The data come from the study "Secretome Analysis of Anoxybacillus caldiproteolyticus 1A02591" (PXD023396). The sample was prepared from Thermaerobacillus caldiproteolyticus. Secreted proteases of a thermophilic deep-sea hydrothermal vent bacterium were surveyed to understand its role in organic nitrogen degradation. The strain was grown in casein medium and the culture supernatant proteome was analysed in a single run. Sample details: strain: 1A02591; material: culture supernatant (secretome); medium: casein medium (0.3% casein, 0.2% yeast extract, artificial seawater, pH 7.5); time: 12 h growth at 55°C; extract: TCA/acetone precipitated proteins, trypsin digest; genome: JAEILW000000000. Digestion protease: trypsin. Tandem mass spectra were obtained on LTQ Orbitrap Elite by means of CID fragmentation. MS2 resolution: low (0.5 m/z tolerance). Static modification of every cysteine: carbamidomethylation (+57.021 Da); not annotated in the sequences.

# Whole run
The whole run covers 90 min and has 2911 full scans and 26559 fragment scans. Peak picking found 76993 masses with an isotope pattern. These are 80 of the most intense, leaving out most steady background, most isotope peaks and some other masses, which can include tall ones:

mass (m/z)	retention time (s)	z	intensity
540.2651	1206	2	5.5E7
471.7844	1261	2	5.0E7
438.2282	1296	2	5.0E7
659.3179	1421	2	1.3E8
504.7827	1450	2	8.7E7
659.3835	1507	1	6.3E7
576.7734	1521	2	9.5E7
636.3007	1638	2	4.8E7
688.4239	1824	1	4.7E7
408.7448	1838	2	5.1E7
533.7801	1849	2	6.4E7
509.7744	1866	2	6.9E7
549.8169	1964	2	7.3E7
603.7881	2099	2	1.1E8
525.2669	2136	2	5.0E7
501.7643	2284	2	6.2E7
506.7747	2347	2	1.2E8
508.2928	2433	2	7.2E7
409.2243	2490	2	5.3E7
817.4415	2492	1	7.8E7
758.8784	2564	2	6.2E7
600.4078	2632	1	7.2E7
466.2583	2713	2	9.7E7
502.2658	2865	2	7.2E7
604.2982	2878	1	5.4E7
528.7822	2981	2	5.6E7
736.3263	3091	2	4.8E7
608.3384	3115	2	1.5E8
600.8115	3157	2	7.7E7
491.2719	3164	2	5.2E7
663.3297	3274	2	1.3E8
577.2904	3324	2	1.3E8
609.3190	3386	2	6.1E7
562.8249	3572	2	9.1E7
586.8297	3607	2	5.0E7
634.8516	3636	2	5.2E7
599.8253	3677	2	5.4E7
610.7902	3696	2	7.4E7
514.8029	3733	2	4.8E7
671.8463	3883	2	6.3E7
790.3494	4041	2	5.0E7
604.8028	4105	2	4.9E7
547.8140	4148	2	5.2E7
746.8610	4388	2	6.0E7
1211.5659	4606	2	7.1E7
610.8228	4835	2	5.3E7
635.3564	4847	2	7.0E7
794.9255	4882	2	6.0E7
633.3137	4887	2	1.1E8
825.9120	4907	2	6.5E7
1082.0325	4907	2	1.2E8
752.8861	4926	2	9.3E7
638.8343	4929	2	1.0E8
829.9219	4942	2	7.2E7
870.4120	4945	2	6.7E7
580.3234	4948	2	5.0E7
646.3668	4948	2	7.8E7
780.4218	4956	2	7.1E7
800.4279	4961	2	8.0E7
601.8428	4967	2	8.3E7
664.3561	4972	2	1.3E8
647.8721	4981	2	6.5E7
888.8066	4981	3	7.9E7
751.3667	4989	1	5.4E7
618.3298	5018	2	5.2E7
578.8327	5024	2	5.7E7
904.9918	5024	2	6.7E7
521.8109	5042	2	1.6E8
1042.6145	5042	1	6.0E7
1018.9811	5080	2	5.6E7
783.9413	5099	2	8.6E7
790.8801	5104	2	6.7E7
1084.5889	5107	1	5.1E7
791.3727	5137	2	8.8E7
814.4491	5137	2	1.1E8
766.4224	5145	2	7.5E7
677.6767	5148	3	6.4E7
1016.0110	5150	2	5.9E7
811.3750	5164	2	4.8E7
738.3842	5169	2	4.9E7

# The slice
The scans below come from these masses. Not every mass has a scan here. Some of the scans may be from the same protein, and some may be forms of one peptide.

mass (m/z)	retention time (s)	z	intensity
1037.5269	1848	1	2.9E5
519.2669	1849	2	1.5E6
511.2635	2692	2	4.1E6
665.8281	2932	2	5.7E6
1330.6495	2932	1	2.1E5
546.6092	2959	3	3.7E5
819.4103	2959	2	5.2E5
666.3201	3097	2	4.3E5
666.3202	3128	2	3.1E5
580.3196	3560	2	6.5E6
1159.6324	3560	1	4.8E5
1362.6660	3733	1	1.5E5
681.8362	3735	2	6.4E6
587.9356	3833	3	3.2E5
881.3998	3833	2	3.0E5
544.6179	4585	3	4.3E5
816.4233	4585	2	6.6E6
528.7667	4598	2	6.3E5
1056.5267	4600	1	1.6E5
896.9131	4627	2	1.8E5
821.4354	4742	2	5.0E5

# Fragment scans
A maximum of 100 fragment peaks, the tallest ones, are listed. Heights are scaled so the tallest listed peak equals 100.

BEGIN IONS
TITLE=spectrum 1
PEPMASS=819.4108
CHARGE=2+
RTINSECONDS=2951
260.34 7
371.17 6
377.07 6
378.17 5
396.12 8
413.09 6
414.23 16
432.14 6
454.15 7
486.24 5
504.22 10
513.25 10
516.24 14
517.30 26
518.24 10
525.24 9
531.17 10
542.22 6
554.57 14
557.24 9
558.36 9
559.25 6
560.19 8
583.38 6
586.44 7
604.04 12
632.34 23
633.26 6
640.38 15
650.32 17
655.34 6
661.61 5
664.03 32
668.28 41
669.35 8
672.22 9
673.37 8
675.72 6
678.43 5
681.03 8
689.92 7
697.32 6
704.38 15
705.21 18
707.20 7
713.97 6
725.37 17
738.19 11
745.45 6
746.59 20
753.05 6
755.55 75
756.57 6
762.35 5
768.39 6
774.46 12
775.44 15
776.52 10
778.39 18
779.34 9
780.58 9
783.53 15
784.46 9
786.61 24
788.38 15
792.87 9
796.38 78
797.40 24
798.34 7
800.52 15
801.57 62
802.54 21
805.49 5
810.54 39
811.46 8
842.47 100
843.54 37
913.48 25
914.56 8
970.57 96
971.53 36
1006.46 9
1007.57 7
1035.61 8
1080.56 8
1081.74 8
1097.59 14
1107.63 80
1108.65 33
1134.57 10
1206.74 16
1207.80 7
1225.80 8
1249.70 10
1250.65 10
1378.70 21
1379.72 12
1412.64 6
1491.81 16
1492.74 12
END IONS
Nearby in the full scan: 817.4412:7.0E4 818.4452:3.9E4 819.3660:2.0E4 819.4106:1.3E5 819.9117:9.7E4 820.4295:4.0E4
First choice: AGTSDVHGAPLGADELK (0.99)
Fragment annotation:
y2: 260.34
y3-H2O: 371.17
b5-H2O: 414.23
b5: 432.14
y4-H2O: 486.24
y4: 504.22
b6-H2O: 513.25
b6: 531.17
y11 2+: 554.57
y12 2+: 604.04
y6: 632.34
y6 isotope: 633.26
a7: 640.38
b7-H2O: 650.32
y13 2+: 661.61
b7: 668.28
b7 isotope: 669.35
a8: 697.32
b8: 725.37
y7: 745.45
b16 2+ or y15-H2O 2+: 746.59
y15 2+: 755.55
a9: 768.39
b9-H2O: 778.39
b9-H2O isotope: 779.34
b9: 796.38
b9 isotope: 797.40
prec-H2O 2+: 810.54
y8: 842.47
y8 isotope: 843.54
y9: 913.48
y9 isotope: 914.56
y10: 970.57
y10 isotope: 971.53
b11: 1006.46
b11 isotope: 1007.57
y11: 1107.63
y11 isotope: 1108.65
b13: 1134.57
y12: 1206.74
y12 isotope: 1207.80
b14: 1249.70
b14 isotope: 1250.65
b15: 1378.70
b15 isotope: 1379.72
b16 or y15-H2O: 1491.81

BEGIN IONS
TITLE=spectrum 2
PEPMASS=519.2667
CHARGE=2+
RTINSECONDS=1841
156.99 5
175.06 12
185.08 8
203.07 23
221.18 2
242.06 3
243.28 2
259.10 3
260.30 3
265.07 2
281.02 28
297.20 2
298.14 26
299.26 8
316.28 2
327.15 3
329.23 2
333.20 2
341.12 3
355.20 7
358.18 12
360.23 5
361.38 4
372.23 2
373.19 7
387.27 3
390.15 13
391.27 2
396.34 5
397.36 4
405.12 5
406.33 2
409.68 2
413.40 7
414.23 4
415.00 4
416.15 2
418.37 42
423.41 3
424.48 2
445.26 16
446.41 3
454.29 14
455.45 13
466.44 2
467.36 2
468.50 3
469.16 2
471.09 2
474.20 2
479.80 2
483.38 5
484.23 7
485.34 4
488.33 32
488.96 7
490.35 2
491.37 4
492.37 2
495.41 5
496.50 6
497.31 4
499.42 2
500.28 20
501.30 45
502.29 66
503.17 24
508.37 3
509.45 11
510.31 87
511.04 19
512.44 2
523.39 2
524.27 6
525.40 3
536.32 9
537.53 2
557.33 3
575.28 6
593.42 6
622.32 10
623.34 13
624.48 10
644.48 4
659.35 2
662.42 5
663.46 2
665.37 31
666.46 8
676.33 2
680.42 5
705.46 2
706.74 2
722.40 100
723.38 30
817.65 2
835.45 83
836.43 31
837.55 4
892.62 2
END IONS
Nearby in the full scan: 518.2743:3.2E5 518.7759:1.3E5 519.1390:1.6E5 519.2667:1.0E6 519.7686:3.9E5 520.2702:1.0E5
First choice: TTIGYGSPNK (0.99)
Fragment annotation:
a2: 175.06
b2-H2O: 185.08
b2: 203.07
b3-H2O: 298.14
b3: 316.28
b4-H2O: 355.20
y3: 358.18
b4: 373.19
y8 2+: 418.37
y4: 445.26
y4 isotope: 446.41
y5-H2O: 484.23
y5: 502.29
y5 isotope: 503.17
prec-H2O 2+: 510.31
b5: 536.32
b6-H2O: 575.28
b7-H2O: 662.42
b7-H2O isotope: 663.46
y6: 665.37
y6 isotope: 666.46
b7: 680.42
y7: 722.40
y7 isotope: 723.38
y8: 835.45
y8 isotope: 836.43

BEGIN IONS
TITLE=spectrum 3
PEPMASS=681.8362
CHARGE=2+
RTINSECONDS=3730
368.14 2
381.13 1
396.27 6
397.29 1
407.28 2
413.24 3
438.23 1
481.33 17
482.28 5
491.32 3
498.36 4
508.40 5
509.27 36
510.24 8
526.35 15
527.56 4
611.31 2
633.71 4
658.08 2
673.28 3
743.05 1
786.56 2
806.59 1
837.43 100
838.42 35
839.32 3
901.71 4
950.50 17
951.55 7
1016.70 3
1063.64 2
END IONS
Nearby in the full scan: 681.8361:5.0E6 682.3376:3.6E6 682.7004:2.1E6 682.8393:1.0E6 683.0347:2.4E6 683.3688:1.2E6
First choice: GAGNLIPESYEGR (0.90)
Fragment annotation:
b5-NH3: 396.27
b5-NH3 isotope: 397.29
b5: 413.24
a6: 498.36
b6-H2O: 508.40
b6-NH3: 509.27
b6-NH3 isotope: 510.24
b6: 526.35
y5: 611.31
y7: 837.43
y7 isotope: 838.42
y8: 950.50
y8 isotope: 951.55

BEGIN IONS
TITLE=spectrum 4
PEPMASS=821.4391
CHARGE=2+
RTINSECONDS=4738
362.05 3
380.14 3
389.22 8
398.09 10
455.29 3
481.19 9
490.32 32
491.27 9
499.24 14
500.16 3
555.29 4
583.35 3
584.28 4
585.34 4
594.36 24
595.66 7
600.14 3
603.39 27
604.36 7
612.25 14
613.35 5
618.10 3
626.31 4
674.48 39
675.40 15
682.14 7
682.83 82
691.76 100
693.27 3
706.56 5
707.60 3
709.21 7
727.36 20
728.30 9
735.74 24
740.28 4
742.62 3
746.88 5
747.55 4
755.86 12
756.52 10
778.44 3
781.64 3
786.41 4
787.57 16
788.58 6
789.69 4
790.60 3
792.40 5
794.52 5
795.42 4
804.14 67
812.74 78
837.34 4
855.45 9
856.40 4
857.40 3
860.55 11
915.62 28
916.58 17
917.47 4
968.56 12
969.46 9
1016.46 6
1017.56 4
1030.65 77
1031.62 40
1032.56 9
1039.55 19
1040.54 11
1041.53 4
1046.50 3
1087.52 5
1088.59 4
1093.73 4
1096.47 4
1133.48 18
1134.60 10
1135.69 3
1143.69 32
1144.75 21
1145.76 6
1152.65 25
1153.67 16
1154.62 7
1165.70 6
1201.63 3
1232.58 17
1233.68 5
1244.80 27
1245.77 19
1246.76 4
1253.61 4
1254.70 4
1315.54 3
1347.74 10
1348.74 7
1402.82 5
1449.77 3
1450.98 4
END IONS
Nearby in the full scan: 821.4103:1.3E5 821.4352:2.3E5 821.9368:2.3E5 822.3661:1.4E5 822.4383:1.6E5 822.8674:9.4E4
First choice: MEHTIDQLAITTIR (0.99)
Fragment annotation:
b3-H2O: 380.14
y3: 389.22
b3: 398.09
b4-H2O: 481.19
y4: 490.32
y4 isotope: 491.27
b4: 499.24
b4 isotope: 500.16
a5: 584.28
b5-H2O: 594.36
y5: 603.39
y5 isotope: 604.36
b5: 612.25
b5 isotope: 613.35
y6: 674.48
y6 isotope: 675.40
y12 2+: 691.76
b6: 727.36
b6 isotope: 728.30
y7: 787.57
y7 isotope: 788.58
prec-H2O 2+: 812.74
b7-H2O: 837.34
b7: 855.45
b7 isotope: 856.40
y8: 915.62
y8 isotope: 916.58
b8: 968.56
b8 isotope: 969.46
y9: 1030.65
y9 isotope: 1031.62
b9: 1039.55
b9 isotope: 1040.54
y10: 1143.69
y10 isotope: 1144.75
b10: 1152.65
b10 isotope: 1153.67
y11: 1244.80
y11 isotope: 1245.77
b11: 1253.61
b13-H2O: 1449.77

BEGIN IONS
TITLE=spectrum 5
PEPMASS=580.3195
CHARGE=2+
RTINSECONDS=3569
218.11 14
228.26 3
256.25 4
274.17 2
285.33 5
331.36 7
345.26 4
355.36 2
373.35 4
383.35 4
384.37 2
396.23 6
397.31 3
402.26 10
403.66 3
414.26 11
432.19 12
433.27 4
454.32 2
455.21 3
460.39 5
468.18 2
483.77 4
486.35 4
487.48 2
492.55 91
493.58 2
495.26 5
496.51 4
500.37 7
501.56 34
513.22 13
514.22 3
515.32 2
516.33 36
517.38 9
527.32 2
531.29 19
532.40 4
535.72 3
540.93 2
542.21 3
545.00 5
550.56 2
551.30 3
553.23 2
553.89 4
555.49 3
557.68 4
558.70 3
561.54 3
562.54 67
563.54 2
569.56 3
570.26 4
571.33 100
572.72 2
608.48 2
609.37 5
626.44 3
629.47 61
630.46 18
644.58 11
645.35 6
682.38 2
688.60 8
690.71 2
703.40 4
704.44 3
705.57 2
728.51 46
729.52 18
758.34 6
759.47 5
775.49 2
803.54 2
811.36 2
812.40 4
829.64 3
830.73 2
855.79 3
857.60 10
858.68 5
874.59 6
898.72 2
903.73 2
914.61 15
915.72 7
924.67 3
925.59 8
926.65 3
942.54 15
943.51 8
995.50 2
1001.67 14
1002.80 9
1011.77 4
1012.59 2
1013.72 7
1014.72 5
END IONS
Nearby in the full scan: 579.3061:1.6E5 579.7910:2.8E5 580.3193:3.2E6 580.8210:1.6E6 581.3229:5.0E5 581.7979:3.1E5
First choice: ASSGEVLNAIAK (0.99)
Fragment annotation:
a3 or y2: 218.11
y3: 331.36
y4: 402.26
b5-H2O: 414.26
b5: 432.19
b5 isotope: 433.27
y10-H2O 2+: 492.55
y10 2+: 501.56
b6-H2O: 513.22
b6-H2O isotope: 514.22
y5: 516.33
y5 isotope: 517.38
b6: 531.29
b6 isotope: 532.40
prec-H2O 2+: 571.33
b7-H2O: 626.44
y6: 629.47
y6 isotope: 630.46
y7: 728.51
y7 isotope: 729.52
b8: 758.34
b9-NH3: 812.40
y8: 857.60
y8 isotope: 858.68
y9: 914.61
y9 isotope: 915.72
b10-NH3: 925.59
b10-NH3 isotope: 926.65
b10: 942.54
b10 isotope: 943.51
y10: 1001.67
y10 isotope: 1002.80

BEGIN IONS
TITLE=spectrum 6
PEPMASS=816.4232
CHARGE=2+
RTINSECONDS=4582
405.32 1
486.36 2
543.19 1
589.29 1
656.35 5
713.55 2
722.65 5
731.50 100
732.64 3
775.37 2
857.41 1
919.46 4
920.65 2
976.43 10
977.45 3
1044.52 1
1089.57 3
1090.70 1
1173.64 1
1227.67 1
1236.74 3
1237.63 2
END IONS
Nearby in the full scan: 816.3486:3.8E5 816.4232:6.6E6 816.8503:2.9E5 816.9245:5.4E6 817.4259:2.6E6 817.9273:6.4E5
First choice: AVPQFIGGSADLAGSNK (0.99)
Fragment annotation:
y6: 589.29
b6: 656.35
b7: 713.55
y15 2+: 731.50
b9: 857.41
y10: 919.46
y10 isotope: 920.65
y11: 976.43
y11 isotope: 977.45
y12: 1089.57
y12 isotope: 1090.70
b13: 1227.67
y13: 1236.74
y13 isotope: 1237.63

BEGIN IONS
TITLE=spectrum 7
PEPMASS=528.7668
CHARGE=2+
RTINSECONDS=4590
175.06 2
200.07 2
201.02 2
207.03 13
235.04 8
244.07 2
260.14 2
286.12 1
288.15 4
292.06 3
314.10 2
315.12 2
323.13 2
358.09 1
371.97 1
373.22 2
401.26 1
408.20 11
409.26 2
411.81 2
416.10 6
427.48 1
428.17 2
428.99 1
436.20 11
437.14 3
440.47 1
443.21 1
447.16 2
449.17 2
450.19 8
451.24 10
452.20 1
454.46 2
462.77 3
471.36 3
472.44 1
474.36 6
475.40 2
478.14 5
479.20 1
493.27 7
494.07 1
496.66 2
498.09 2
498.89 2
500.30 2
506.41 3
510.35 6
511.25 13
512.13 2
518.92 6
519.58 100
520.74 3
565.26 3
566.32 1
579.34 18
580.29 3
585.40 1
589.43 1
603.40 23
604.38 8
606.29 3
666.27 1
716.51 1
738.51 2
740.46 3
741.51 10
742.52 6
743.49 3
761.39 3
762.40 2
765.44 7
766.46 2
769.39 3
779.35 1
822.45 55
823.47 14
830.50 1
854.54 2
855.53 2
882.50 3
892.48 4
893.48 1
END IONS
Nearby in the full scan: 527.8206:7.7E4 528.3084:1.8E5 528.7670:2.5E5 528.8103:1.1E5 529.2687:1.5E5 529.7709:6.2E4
First choice: AYGWQYLR (0.99)
Fragment annotation:
a2: 207.03
b2: 235.04
y2: 288.15
b3: 292.06
y6 2+: 411.81
a4: 450.19
y3: 451.24
y3 isotope: 452.20
b4: 478.14
b4 isotope: 479.20
y7 2+: 493.27
prec-H2O 2+: 519.58
y4: 579.34
y4 isotope: 580.29
b5: 606.29
y5: 765.44
y5 isotope: 766.46
b6: 769.39
y6: 822.45
y6 isotope: 823.47
b7: 882.50

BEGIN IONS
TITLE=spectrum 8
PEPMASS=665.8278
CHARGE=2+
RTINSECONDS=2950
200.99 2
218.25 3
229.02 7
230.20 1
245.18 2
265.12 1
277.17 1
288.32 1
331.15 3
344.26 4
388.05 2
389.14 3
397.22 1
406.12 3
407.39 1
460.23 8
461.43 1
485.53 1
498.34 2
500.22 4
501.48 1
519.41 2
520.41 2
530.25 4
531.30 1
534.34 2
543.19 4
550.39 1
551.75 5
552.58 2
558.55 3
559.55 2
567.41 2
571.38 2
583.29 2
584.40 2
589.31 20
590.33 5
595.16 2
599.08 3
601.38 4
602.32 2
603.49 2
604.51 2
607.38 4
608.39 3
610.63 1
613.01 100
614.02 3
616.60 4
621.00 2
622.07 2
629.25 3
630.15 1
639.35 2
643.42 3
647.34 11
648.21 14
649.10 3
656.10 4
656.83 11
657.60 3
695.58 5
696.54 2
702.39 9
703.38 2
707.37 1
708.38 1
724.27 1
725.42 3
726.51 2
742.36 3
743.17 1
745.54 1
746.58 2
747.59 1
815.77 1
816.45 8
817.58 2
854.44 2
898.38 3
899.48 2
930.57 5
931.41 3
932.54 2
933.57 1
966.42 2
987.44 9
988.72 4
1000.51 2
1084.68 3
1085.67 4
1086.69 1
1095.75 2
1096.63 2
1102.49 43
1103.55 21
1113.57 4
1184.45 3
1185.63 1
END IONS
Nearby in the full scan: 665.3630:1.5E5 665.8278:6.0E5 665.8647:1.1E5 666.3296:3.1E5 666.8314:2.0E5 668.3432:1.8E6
First choice: VEDGNNIEEIAK (0.99)
Fragment annotation:
y2: 218.25
b2: 229.02
y3: 331.15
b3: 344.26
y4: 460.23
y4 isotope: 461.43
y10 2+: 551.75
y5-H2O: 571.38
y5: 589.31
y5 isotope: 590.33
b6: 629.25
b6 isotope: 630.15
prec-H2O 2+: 656.83
y6: 702.39
y6 isotope: 703.38
b7: 742.36
b7 isotope: 743.17
y7: 816.45
y7 isotope: 817.58
b8-NH3: 854.44
y8: 930.57
y8 isotope: 931.41
y9: 987.44
y10: 1102.49
y10 isotope: 1103.55
b10: 1113.57
b11: 1184.45
b11 isotope: 1185.63

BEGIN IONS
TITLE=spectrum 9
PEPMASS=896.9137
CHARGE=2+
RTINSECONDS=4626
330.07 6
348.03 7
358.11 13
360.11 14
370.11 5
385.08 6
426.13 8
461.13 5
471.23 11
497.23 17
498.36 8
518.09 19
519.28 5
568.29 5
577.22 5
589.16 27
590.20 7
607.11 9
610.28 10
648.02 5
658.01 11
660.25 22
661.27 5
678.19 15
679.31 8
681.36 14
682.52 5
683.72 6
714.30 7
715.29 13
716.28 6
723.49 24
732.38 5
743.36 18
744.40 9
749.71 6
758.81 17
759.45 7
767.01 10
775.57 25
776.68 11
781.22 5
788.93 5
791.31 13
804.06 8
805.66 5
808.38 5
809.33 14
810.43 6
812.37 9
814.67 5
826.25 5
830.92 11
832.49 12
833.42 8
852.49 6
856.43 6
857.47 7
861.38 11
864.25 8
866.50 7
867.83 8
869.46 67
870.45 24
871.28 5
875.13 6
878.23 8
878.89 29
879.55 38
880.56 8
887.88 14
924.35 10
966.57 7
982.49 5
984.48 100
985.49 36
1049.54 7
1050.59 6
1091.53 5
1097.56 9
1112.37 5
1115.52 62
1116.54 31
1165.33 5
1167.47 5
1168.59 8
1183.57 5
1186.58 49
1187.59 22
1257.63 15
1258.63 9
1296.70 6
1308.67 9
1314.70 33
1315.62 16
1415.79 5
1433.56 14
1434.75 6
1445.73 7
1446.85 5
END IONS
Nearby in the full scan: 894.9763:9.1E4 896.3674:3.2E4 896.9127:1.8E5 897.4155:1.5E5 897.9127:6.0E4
First choice: EFAMGAAMN[Deamidated]GMALHGGVK (0.99)
Fragment annotation:
b3-H2O: 330.07
b3: 348.03
y4: 360.11
b4-H2O: 461.13
y5: 497.23
b6-H2O: 589.16
b6: 607.11
y6: 610.28
y14 2+: 658.01
b7-H2O: 660.25
b7: 678.19
b7 isotope: 679.31
y7: 681.36
y7 isotope: 682.52
y15 2+: 723.49
y16 2+: 758.81
b8-H2O: 791.31
b8: 809.33
b8 isotope: 810.43
y8: 812.37
y17 2+: 832.49
y9-NH3: 852.49
y9: 869.46
y9 isotope: 870.45
prec-H2O 2+: 887.88
b9: 924.35
y10: 984.48
y10 isotope: 985.49
y11-H2O: 1097.56
b11: 1112.37
y11: 1115.52
y11 isotope: 1116.54
y12-H2O: 1168.59
b12: 1183.57
y12: 1186.58
y12 isotope: 1187.59
y13: 1257.63
y13 isotope: 1258.63
y14: 1314.70
y14 isotope: 1315.62
b14: 1433.56
b14 isotope: 1434.75
y15: 1445.73
y15 isotope: 1446.85

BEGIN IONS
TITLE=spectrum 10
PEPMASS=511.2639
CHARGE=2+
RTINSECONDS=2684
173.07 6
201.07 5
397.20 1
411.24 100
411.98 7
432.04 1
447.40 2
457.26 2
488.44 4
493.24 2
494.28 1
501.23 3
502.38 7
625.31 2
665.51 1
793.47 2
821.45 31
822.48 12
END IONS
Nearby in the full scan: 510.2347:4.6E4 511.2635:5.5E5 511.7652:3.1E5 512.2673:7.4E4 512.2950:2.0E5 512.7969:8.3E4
First choice: SLPVYEEGK (0.65)
Fragment annotation:
a2: 173.07
b2: 201.07
b4: 397.20
y7 2+: 411.24
prec-H2O 2+: 502.38
y7: 821.45
y7 isotope: 822.48

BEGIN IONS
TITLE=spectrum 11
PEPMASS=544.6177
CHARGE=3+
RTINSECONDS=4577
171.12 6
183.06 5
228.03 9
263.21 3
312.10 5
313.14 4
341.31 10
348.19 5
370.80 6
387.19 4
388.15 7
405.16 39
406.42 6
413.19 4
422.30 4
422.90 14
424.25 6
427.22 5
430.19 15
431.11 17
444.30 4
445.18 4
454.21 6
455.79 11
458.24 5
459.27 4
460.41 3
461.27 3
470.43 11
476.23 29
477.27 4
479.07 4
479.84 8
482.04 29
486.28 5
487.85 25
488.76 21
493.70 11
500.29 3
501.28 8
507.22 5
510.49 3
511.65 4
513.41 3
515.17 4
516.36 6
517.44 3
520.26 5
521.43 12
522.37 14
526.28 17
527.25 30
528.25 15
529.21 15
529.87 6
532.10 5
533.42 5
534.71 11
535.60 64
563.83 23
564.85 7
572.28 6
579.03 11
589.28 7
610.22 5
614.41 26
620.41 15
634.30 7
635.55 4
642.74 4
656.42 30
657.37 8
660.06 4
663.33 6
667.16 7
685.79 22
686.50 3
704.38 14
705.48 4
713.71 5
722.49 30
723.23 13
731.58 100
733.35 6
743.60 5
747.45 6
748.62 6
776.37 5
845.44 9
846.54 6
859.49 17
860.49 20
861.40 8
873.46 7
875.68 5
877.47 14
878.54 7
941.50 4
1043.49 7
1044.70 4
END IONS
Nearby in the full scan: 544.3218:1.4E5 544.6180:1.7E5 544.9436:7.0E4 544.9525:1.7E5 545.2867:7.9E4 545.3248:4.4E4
The same neutral mass as scan 6, at another charge and at about the same time. The peaks in common include that scan's b6, y6 and y15 2+.
First choice: AVPQFIGGSADLAGSNK (0.99)
Fragment annotation:
b2: 171.12
y3: 348.19
y4: 405.16
y9-H2O 2+: 422.90
b10-H2O 2+: 455.79
y5: 476.23
y5 isotope: 477.27
y11-H2O 2+: 479.84
b11 2+: 522.37
b5-NH3: 526.28
b12 2+: 579.03
y6: 589.28
b13 2+: 614.41
b6: 656.42
b6 isotope: 657.37
y7: 704.38
y7 isotope: 705.48
y15-H2O 2+: 722.49
y15 2+: 731.58
y9-NH3: 845.44
y9-NH3 isotope: 846.54
b11: 1043.49

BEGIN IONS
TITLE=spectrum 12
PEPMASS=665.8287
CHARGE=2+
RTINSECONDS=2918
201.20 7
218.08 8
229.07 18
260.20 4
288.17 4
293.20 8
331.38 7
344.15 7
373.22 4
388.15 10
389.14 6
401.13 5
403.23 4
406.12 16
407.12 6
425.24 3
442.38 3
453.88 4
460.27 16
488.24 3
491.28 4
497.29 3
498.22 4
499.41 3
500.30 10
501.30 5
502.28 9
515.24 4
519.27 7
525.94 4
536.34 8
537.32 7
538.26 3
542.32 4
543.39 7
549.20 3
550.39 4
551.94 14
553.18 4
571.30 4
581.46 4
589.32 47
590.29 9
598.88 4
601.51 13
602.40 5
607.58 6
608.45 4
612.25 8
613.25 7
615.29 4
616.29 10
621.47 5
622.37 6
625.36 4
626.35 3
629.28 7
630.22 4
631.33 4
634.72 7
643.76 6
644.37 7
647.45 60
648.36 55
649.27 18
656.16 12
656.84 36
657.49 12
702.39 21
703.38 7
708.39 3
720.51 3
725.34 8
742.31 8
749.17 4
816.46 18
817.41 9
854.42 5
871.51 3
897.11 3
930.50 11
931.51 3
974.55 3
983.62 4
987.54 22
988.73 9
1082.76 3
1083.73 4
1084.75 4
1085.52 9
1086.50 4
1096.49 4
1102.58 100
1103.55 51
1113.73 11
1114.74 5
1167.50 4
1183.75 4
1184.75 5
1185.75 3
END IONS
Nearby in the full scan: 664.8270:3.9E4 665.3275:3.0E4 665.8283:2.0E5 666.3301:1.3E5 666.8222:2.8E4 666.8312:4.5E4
The same precursor as scan 8. Recurring here: scan 8's y4, y5, y6, y7, y8, y9, y10 and y10 2+.
First choice: VEDGNNIEEIAK (0.99)
Fragment annotation:
y2: 218.08
b2: 229.07
y3: 331.38
b3: 344.15
a4: 373.22
b4: 401.13
y4: 460.27
b5-H2O: 497.29
b5-NH3: 498.22
b5: 515.24
y10 2+: 551.94
y5-H2O: 571.30
y5: 589.32
y5 isotope: 590.29
b6-NH3: 612.25
y11 2+: 616.29
b6: 629.28
prec-H2O 2+: 656.84
y6: 702.39
y6 isotope: 703.38
b7-NH3: 725.34
b7: 742.31
y7: 816.46
y7 isotope: 817.41
b8-NH3: 854.42
b8: 871.51
y8: 930.50
y8 isotope: 931.51
y9: 987.54
y9 isotope: 988.73
y10-NH3 or a10: 1085.52
b10-NH3: 1096.49
y10: 1102.58
y10 isotope: 1103.55
b11-NH3: 1167.50

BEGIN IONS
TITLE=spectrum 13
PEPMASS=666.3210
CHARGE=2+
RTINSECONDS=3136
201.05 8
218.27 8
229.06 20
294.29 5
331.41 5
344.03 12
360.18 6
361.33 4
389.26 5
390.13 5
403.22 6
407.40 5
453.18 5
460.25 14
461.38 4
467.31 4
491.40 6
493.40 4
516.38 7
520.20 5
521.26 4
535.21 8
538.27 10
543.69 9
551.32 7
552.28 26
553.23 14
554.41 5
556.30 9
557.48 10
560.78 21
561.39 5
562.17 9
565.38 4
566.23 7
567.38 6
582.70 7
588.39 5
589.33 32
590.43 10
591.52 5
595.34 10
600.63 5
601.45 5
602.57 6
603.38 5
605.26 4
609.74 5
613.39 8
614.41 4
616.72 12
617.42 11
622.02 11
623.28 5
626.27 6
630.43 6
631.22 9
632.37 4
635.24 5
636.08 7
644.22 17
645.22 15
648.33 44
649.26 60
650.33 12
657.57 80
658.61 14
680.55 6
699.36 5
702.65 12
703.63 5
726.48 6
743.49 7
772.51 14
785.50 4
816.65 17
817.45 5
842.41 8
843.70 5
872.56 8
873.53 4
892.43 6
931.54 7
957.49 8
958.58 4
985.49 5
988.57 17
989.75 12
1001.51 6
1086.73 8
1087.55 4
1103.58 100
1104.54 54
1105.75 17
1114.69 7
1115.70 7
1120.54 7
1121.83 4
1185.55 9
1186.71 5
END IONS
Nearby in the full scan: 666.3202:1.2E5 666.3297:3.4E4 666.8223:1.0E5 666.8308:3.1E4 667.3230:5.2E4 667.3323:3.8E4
Relative to scan 12, the neutral mass is about 0.98 Da heavier. Shared peaks include scan 12's y2, y3, y4, y5, y6, y7, y10 2+ and y11 2+.
First choice: VEDGN[Deamidated]NIEEIAK (0.80) / VEDGNN[Deamidated]IEEIAK (0.20)
The doubt is over which residue is modified.
Fragment annotation, assuming the first:
y2: 218.27
b2: 229.06
y3: 331.41
b3: 344.03
y4: 460.25
y4 isotope: 461.38
b5: 516.38
y10 2+: 552.28
y5: 589.33
y5 isotope: 590.43
y11 2+: 616.72
b6: 630.43
prec-H2O 2+: 657.57
y6: 702.65
y6 isotope: 703.63
b7: 743.49
y7: 816.65
y7 isotope: 817.45
b8: 872.56
b8 isotope: 873.53
y8: 931.54
y9: 988.57
y9 isotope: 989.75
b9: 1001.51
y10: 1103.58
y10 isotope: 1104.54
b10: 1114.69
b11: 1185.55
b11 isotope: 1186.71

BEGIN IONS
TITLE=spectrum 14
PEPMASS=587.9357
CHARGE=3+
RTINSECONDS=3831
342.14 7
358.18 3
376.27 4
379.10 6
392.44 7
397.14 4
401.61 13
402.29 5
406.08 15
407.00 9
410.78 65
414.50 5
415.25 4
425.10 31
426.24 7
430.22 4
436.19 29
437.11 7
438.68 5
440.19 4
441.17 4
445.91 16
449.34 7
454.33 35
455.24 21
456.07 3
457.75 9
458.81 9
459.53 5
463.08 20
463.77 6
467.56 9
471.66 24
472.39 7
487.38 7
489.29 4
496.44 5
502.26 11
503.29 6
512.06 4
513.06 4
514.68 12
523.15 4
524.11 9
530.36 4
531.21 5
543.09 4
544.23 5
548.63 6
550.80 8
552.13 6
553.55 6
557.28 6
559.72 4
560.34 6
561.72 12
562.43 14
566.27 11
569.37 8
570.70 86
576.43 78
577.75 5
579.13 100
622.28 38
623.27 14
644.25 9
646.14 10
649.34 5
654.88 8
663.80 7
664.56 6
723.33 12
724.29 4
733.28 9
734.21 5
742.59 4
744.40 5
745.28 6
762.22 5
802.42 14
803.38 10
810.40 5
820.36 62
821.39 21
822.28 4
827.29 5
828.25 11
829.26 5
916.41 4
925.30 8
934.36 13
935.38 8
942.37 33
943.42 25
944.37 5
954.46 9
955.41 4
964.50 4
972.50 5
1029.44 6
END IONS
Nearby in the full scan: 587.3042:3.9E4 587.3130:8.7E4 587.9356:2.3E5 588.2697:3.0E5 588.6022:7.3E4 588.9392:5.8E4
First choice: FMNHNPSNPTWFNR (0.99)
Fragment annotation:
y6 2+: 410.78
y3: 436.19
y3 isotope: 437.11
y7 2+: 467.56
b8 2+: 471.66
y8-H2O 2+ or a4: 502.26
y9 2+: 559.72
b10-H2O 2+: 561.72
b10 2+: 570.70
y4: 622.28
y4 isotope: 623.27
b5: 644.25
b11 2+: 663.80
y5: 723.33
y6: 820.36
y6 isotope: 821.39
b7: 828.25
b7 isotope: 829.26
y7: 934.36
y7 isotope: 935.38
b8: 942.37
b8 isotope: 943.42

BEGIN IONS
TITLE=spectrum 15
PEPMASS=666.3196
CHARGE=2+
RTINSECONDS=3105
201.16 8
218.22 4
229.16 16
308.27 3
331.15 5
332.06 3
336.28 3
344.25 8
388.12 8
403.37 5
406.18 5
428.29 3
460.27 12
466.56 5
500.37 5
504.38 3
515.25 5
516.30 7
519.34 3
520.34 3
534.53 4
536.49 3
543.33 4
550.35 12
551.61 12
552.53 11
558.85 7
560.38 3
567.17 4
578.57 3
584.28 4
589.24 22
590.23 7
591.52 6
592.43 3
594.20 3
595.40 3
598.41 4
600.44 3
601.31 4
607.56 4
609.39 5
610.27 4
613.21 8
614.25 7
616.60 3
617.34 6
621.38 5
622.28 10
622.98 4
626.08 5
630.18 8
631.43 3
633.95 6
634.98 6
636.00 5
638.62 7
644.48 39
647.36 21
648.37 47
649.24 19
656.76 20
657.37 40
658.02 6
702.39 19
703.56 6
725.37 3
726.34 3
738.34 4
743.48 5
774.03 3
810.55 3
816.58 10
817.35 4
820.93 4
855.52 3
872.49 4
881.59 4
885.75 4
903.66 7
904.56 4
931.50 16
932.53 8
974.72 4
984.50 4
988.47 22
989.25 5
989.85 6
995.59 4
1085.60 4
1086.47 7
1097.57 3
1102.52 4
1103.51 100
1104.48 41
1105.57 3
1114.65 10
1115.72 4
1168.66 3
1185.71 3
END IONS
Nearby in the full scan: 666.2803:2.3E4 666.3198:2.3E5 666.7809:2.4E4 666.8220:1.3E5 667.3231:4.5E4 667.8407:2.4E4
Against scan 12, the neutral mass is about 0.98 Da heavier. Shared peaks include that scan's b2, b3, y2, y3, y4, y5, y6 and y7.
First choice: VEDGN[Deamidated]NIEEIAK (0.60) / VEDGNN[Deamidated]IEEIAK (0.40)
The doubt is over which residue is modified.
Fragment annotation, assuming the first:
y2: 218.22
b2: 229.16
y3: 331.15
b3: 344.25
y4: 460.27
b5: 516.30
y5: 589.24
y5 isotope: 590.23
b6-NH3: 613.21
b6: 630.18
prec-H2O 2+: 657.37
y6: 702.39
y6 isotope: 703.56
b7-H2O: 725.37
b7-NH3: 726.34
y7: 816.58
b8: 872.49
y8: 931.50
y8 isotope: 932.53
y9: 988.47
y10-H2O: 1085.60
y10: 1103.51
y10 isotope: 1104.48
b10: 1114.65
b10 isotope: 1115.72

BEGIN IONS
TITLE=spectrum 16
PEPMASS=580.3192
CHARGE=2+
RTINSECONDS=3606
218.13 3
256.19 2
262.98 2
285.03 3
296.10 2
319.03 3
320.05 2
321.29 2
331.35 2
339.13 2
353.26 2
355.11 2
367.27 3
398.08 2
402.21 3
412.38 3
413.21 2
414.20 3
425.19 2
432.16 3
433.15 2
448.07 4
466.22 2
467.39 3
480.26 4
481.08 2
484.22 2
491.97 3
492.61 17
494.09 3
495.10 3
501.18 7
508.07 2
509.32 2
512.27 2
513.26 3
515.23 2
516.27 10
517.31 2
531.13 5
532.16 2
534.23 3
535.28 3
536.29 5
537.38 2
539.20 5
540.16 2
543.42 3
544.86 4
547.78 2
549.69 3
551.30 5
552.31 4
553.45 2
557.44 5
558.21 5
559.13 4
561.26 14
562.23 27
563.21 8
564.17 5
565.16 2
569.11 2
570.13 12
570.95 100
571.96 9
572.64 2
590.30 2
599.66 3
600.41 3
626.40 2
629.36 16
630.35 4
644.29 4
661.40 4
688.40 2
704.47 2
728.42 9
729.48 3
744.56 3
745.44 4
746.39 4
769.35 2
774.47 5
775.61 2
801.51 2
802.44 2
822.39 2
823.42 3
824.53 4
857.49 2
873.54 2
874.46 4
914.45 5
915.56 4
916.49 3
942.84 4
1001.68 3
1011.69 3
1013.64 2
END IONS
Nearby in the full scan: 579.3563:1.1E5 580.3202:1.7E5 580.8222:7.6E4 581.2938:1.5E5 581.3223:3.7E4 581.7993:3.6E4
The same precursor as scan 5. The peaks in common include that scan's b5, b6, y4, y5, y6, y7 and y8.
First choice: ASSGEVLNAIAK (0.99)
Fragment annotation:
b4-H2O: 285.03
y4: 402.21
b5-H2O: 414.20
b5: 432.16
b6-H2O: 513.26
y5: 516.27
y5 isotope: 517.31
b6: 531.13
b6 isotope: 532.16
prec-H2O 2+: 570.95
y6: 629.36
y6 isotope: 630.35
b7: 644.29
y7: 728.42
y7 isotope: 729.48
y8: 857.49

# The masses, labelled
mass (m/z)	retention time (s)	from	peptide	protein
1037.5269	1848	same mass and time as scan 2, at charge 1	TTIGYGSPNK	Transketolase (A0A7V9Z9A5)
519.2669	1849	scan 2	TTIGYGSPNK	Transketolase (A0A7V9Z9A5)
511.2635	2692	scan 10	SLPVYEEGK (uncertain)	Transketolase (A0A7V9Z9A5), if the peptide is right
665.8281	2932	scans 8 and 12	VEDGNNIEEIAK	Transketolase (A0A7V9Z9A5)
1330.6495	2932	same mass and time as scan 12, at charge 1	VEDGNNIEEIAK	Transketolase (A0A7V9Z9A5)
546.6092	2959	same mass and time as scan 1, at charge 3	AGTSDVHGAPLGADELK	Transketolase (A0A7V9Z9A5)
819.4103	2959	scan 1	AGTSDVHGAPLGADELK	Transketolase (A0A7V9Z9A5)
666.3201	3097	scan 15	VEDGN[Deamidated]NIEEIAK (site uncertain)	Transketolase (A0A7V9Z9A5)
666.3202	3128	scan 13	VEDGN[Deamidated]NIEEIAK (site uncertain)	Transketolase (A0A7V9Z9A5)
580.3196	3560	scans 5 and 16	ASSGEVLNAIAK	Transketolase (A0A7V9Z9A5)
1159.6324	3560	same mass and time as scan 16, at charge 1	ASSGEVLNAIAK	Transketolase (A0A7V9Z9A5)
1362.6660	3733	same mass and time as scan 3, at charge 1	GAGNLIPESYEGR	Transketolase (A0A7V9Z9A5)
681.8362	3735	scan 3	GAGNLIPESYEGR	Transketolase (A0A7V9Z9A5)
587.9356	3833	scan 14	FMNHNPSNPTWFNR	Transketolase (A0A7V9Z9A5)
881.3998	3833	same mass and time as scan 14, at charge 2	FMNHNPSNPTWFNR	Transketolase (A0A7V9Z9A5)
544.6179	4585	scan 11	AVPQFIGGSADLAGSNK	Transketolase (A0A7V9Z9A5)
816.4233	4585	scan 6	AVPQFIGGSADLAGSNK	Transketolase (A0A7V9Z9A5)
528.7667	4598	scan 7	AYGWQYLR	Transketolase (A0A7V9Z9A5)
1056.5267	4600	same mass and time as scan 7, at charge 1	AYGWQYLR	Transketolase (A0A7V9Z9A5)
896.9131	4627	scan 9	EFAMGAAMN[Deamidated]GMALHGGVK	Transketolase (A0A7V9Z9A5)
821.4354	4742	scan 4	MEHTIDQLAITTIR	Transketolase (A0A7V9Z9A5)

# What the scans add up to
- Scans 1, 2, 3, 4, 5, 6, 7, 8, 9, 11, 12, 13, 14, 15 and 16: 10 peptides of Transketolase (HNR31_003258, A0A7V9Z9A5, Thermaerobacillus caldiproteolyticus). These scans cover residues 1-14, 46-59, 209-228, 247-273, 359-387, 392-404 and 412-429 of its 668 residues. Scan 10 may belong here too.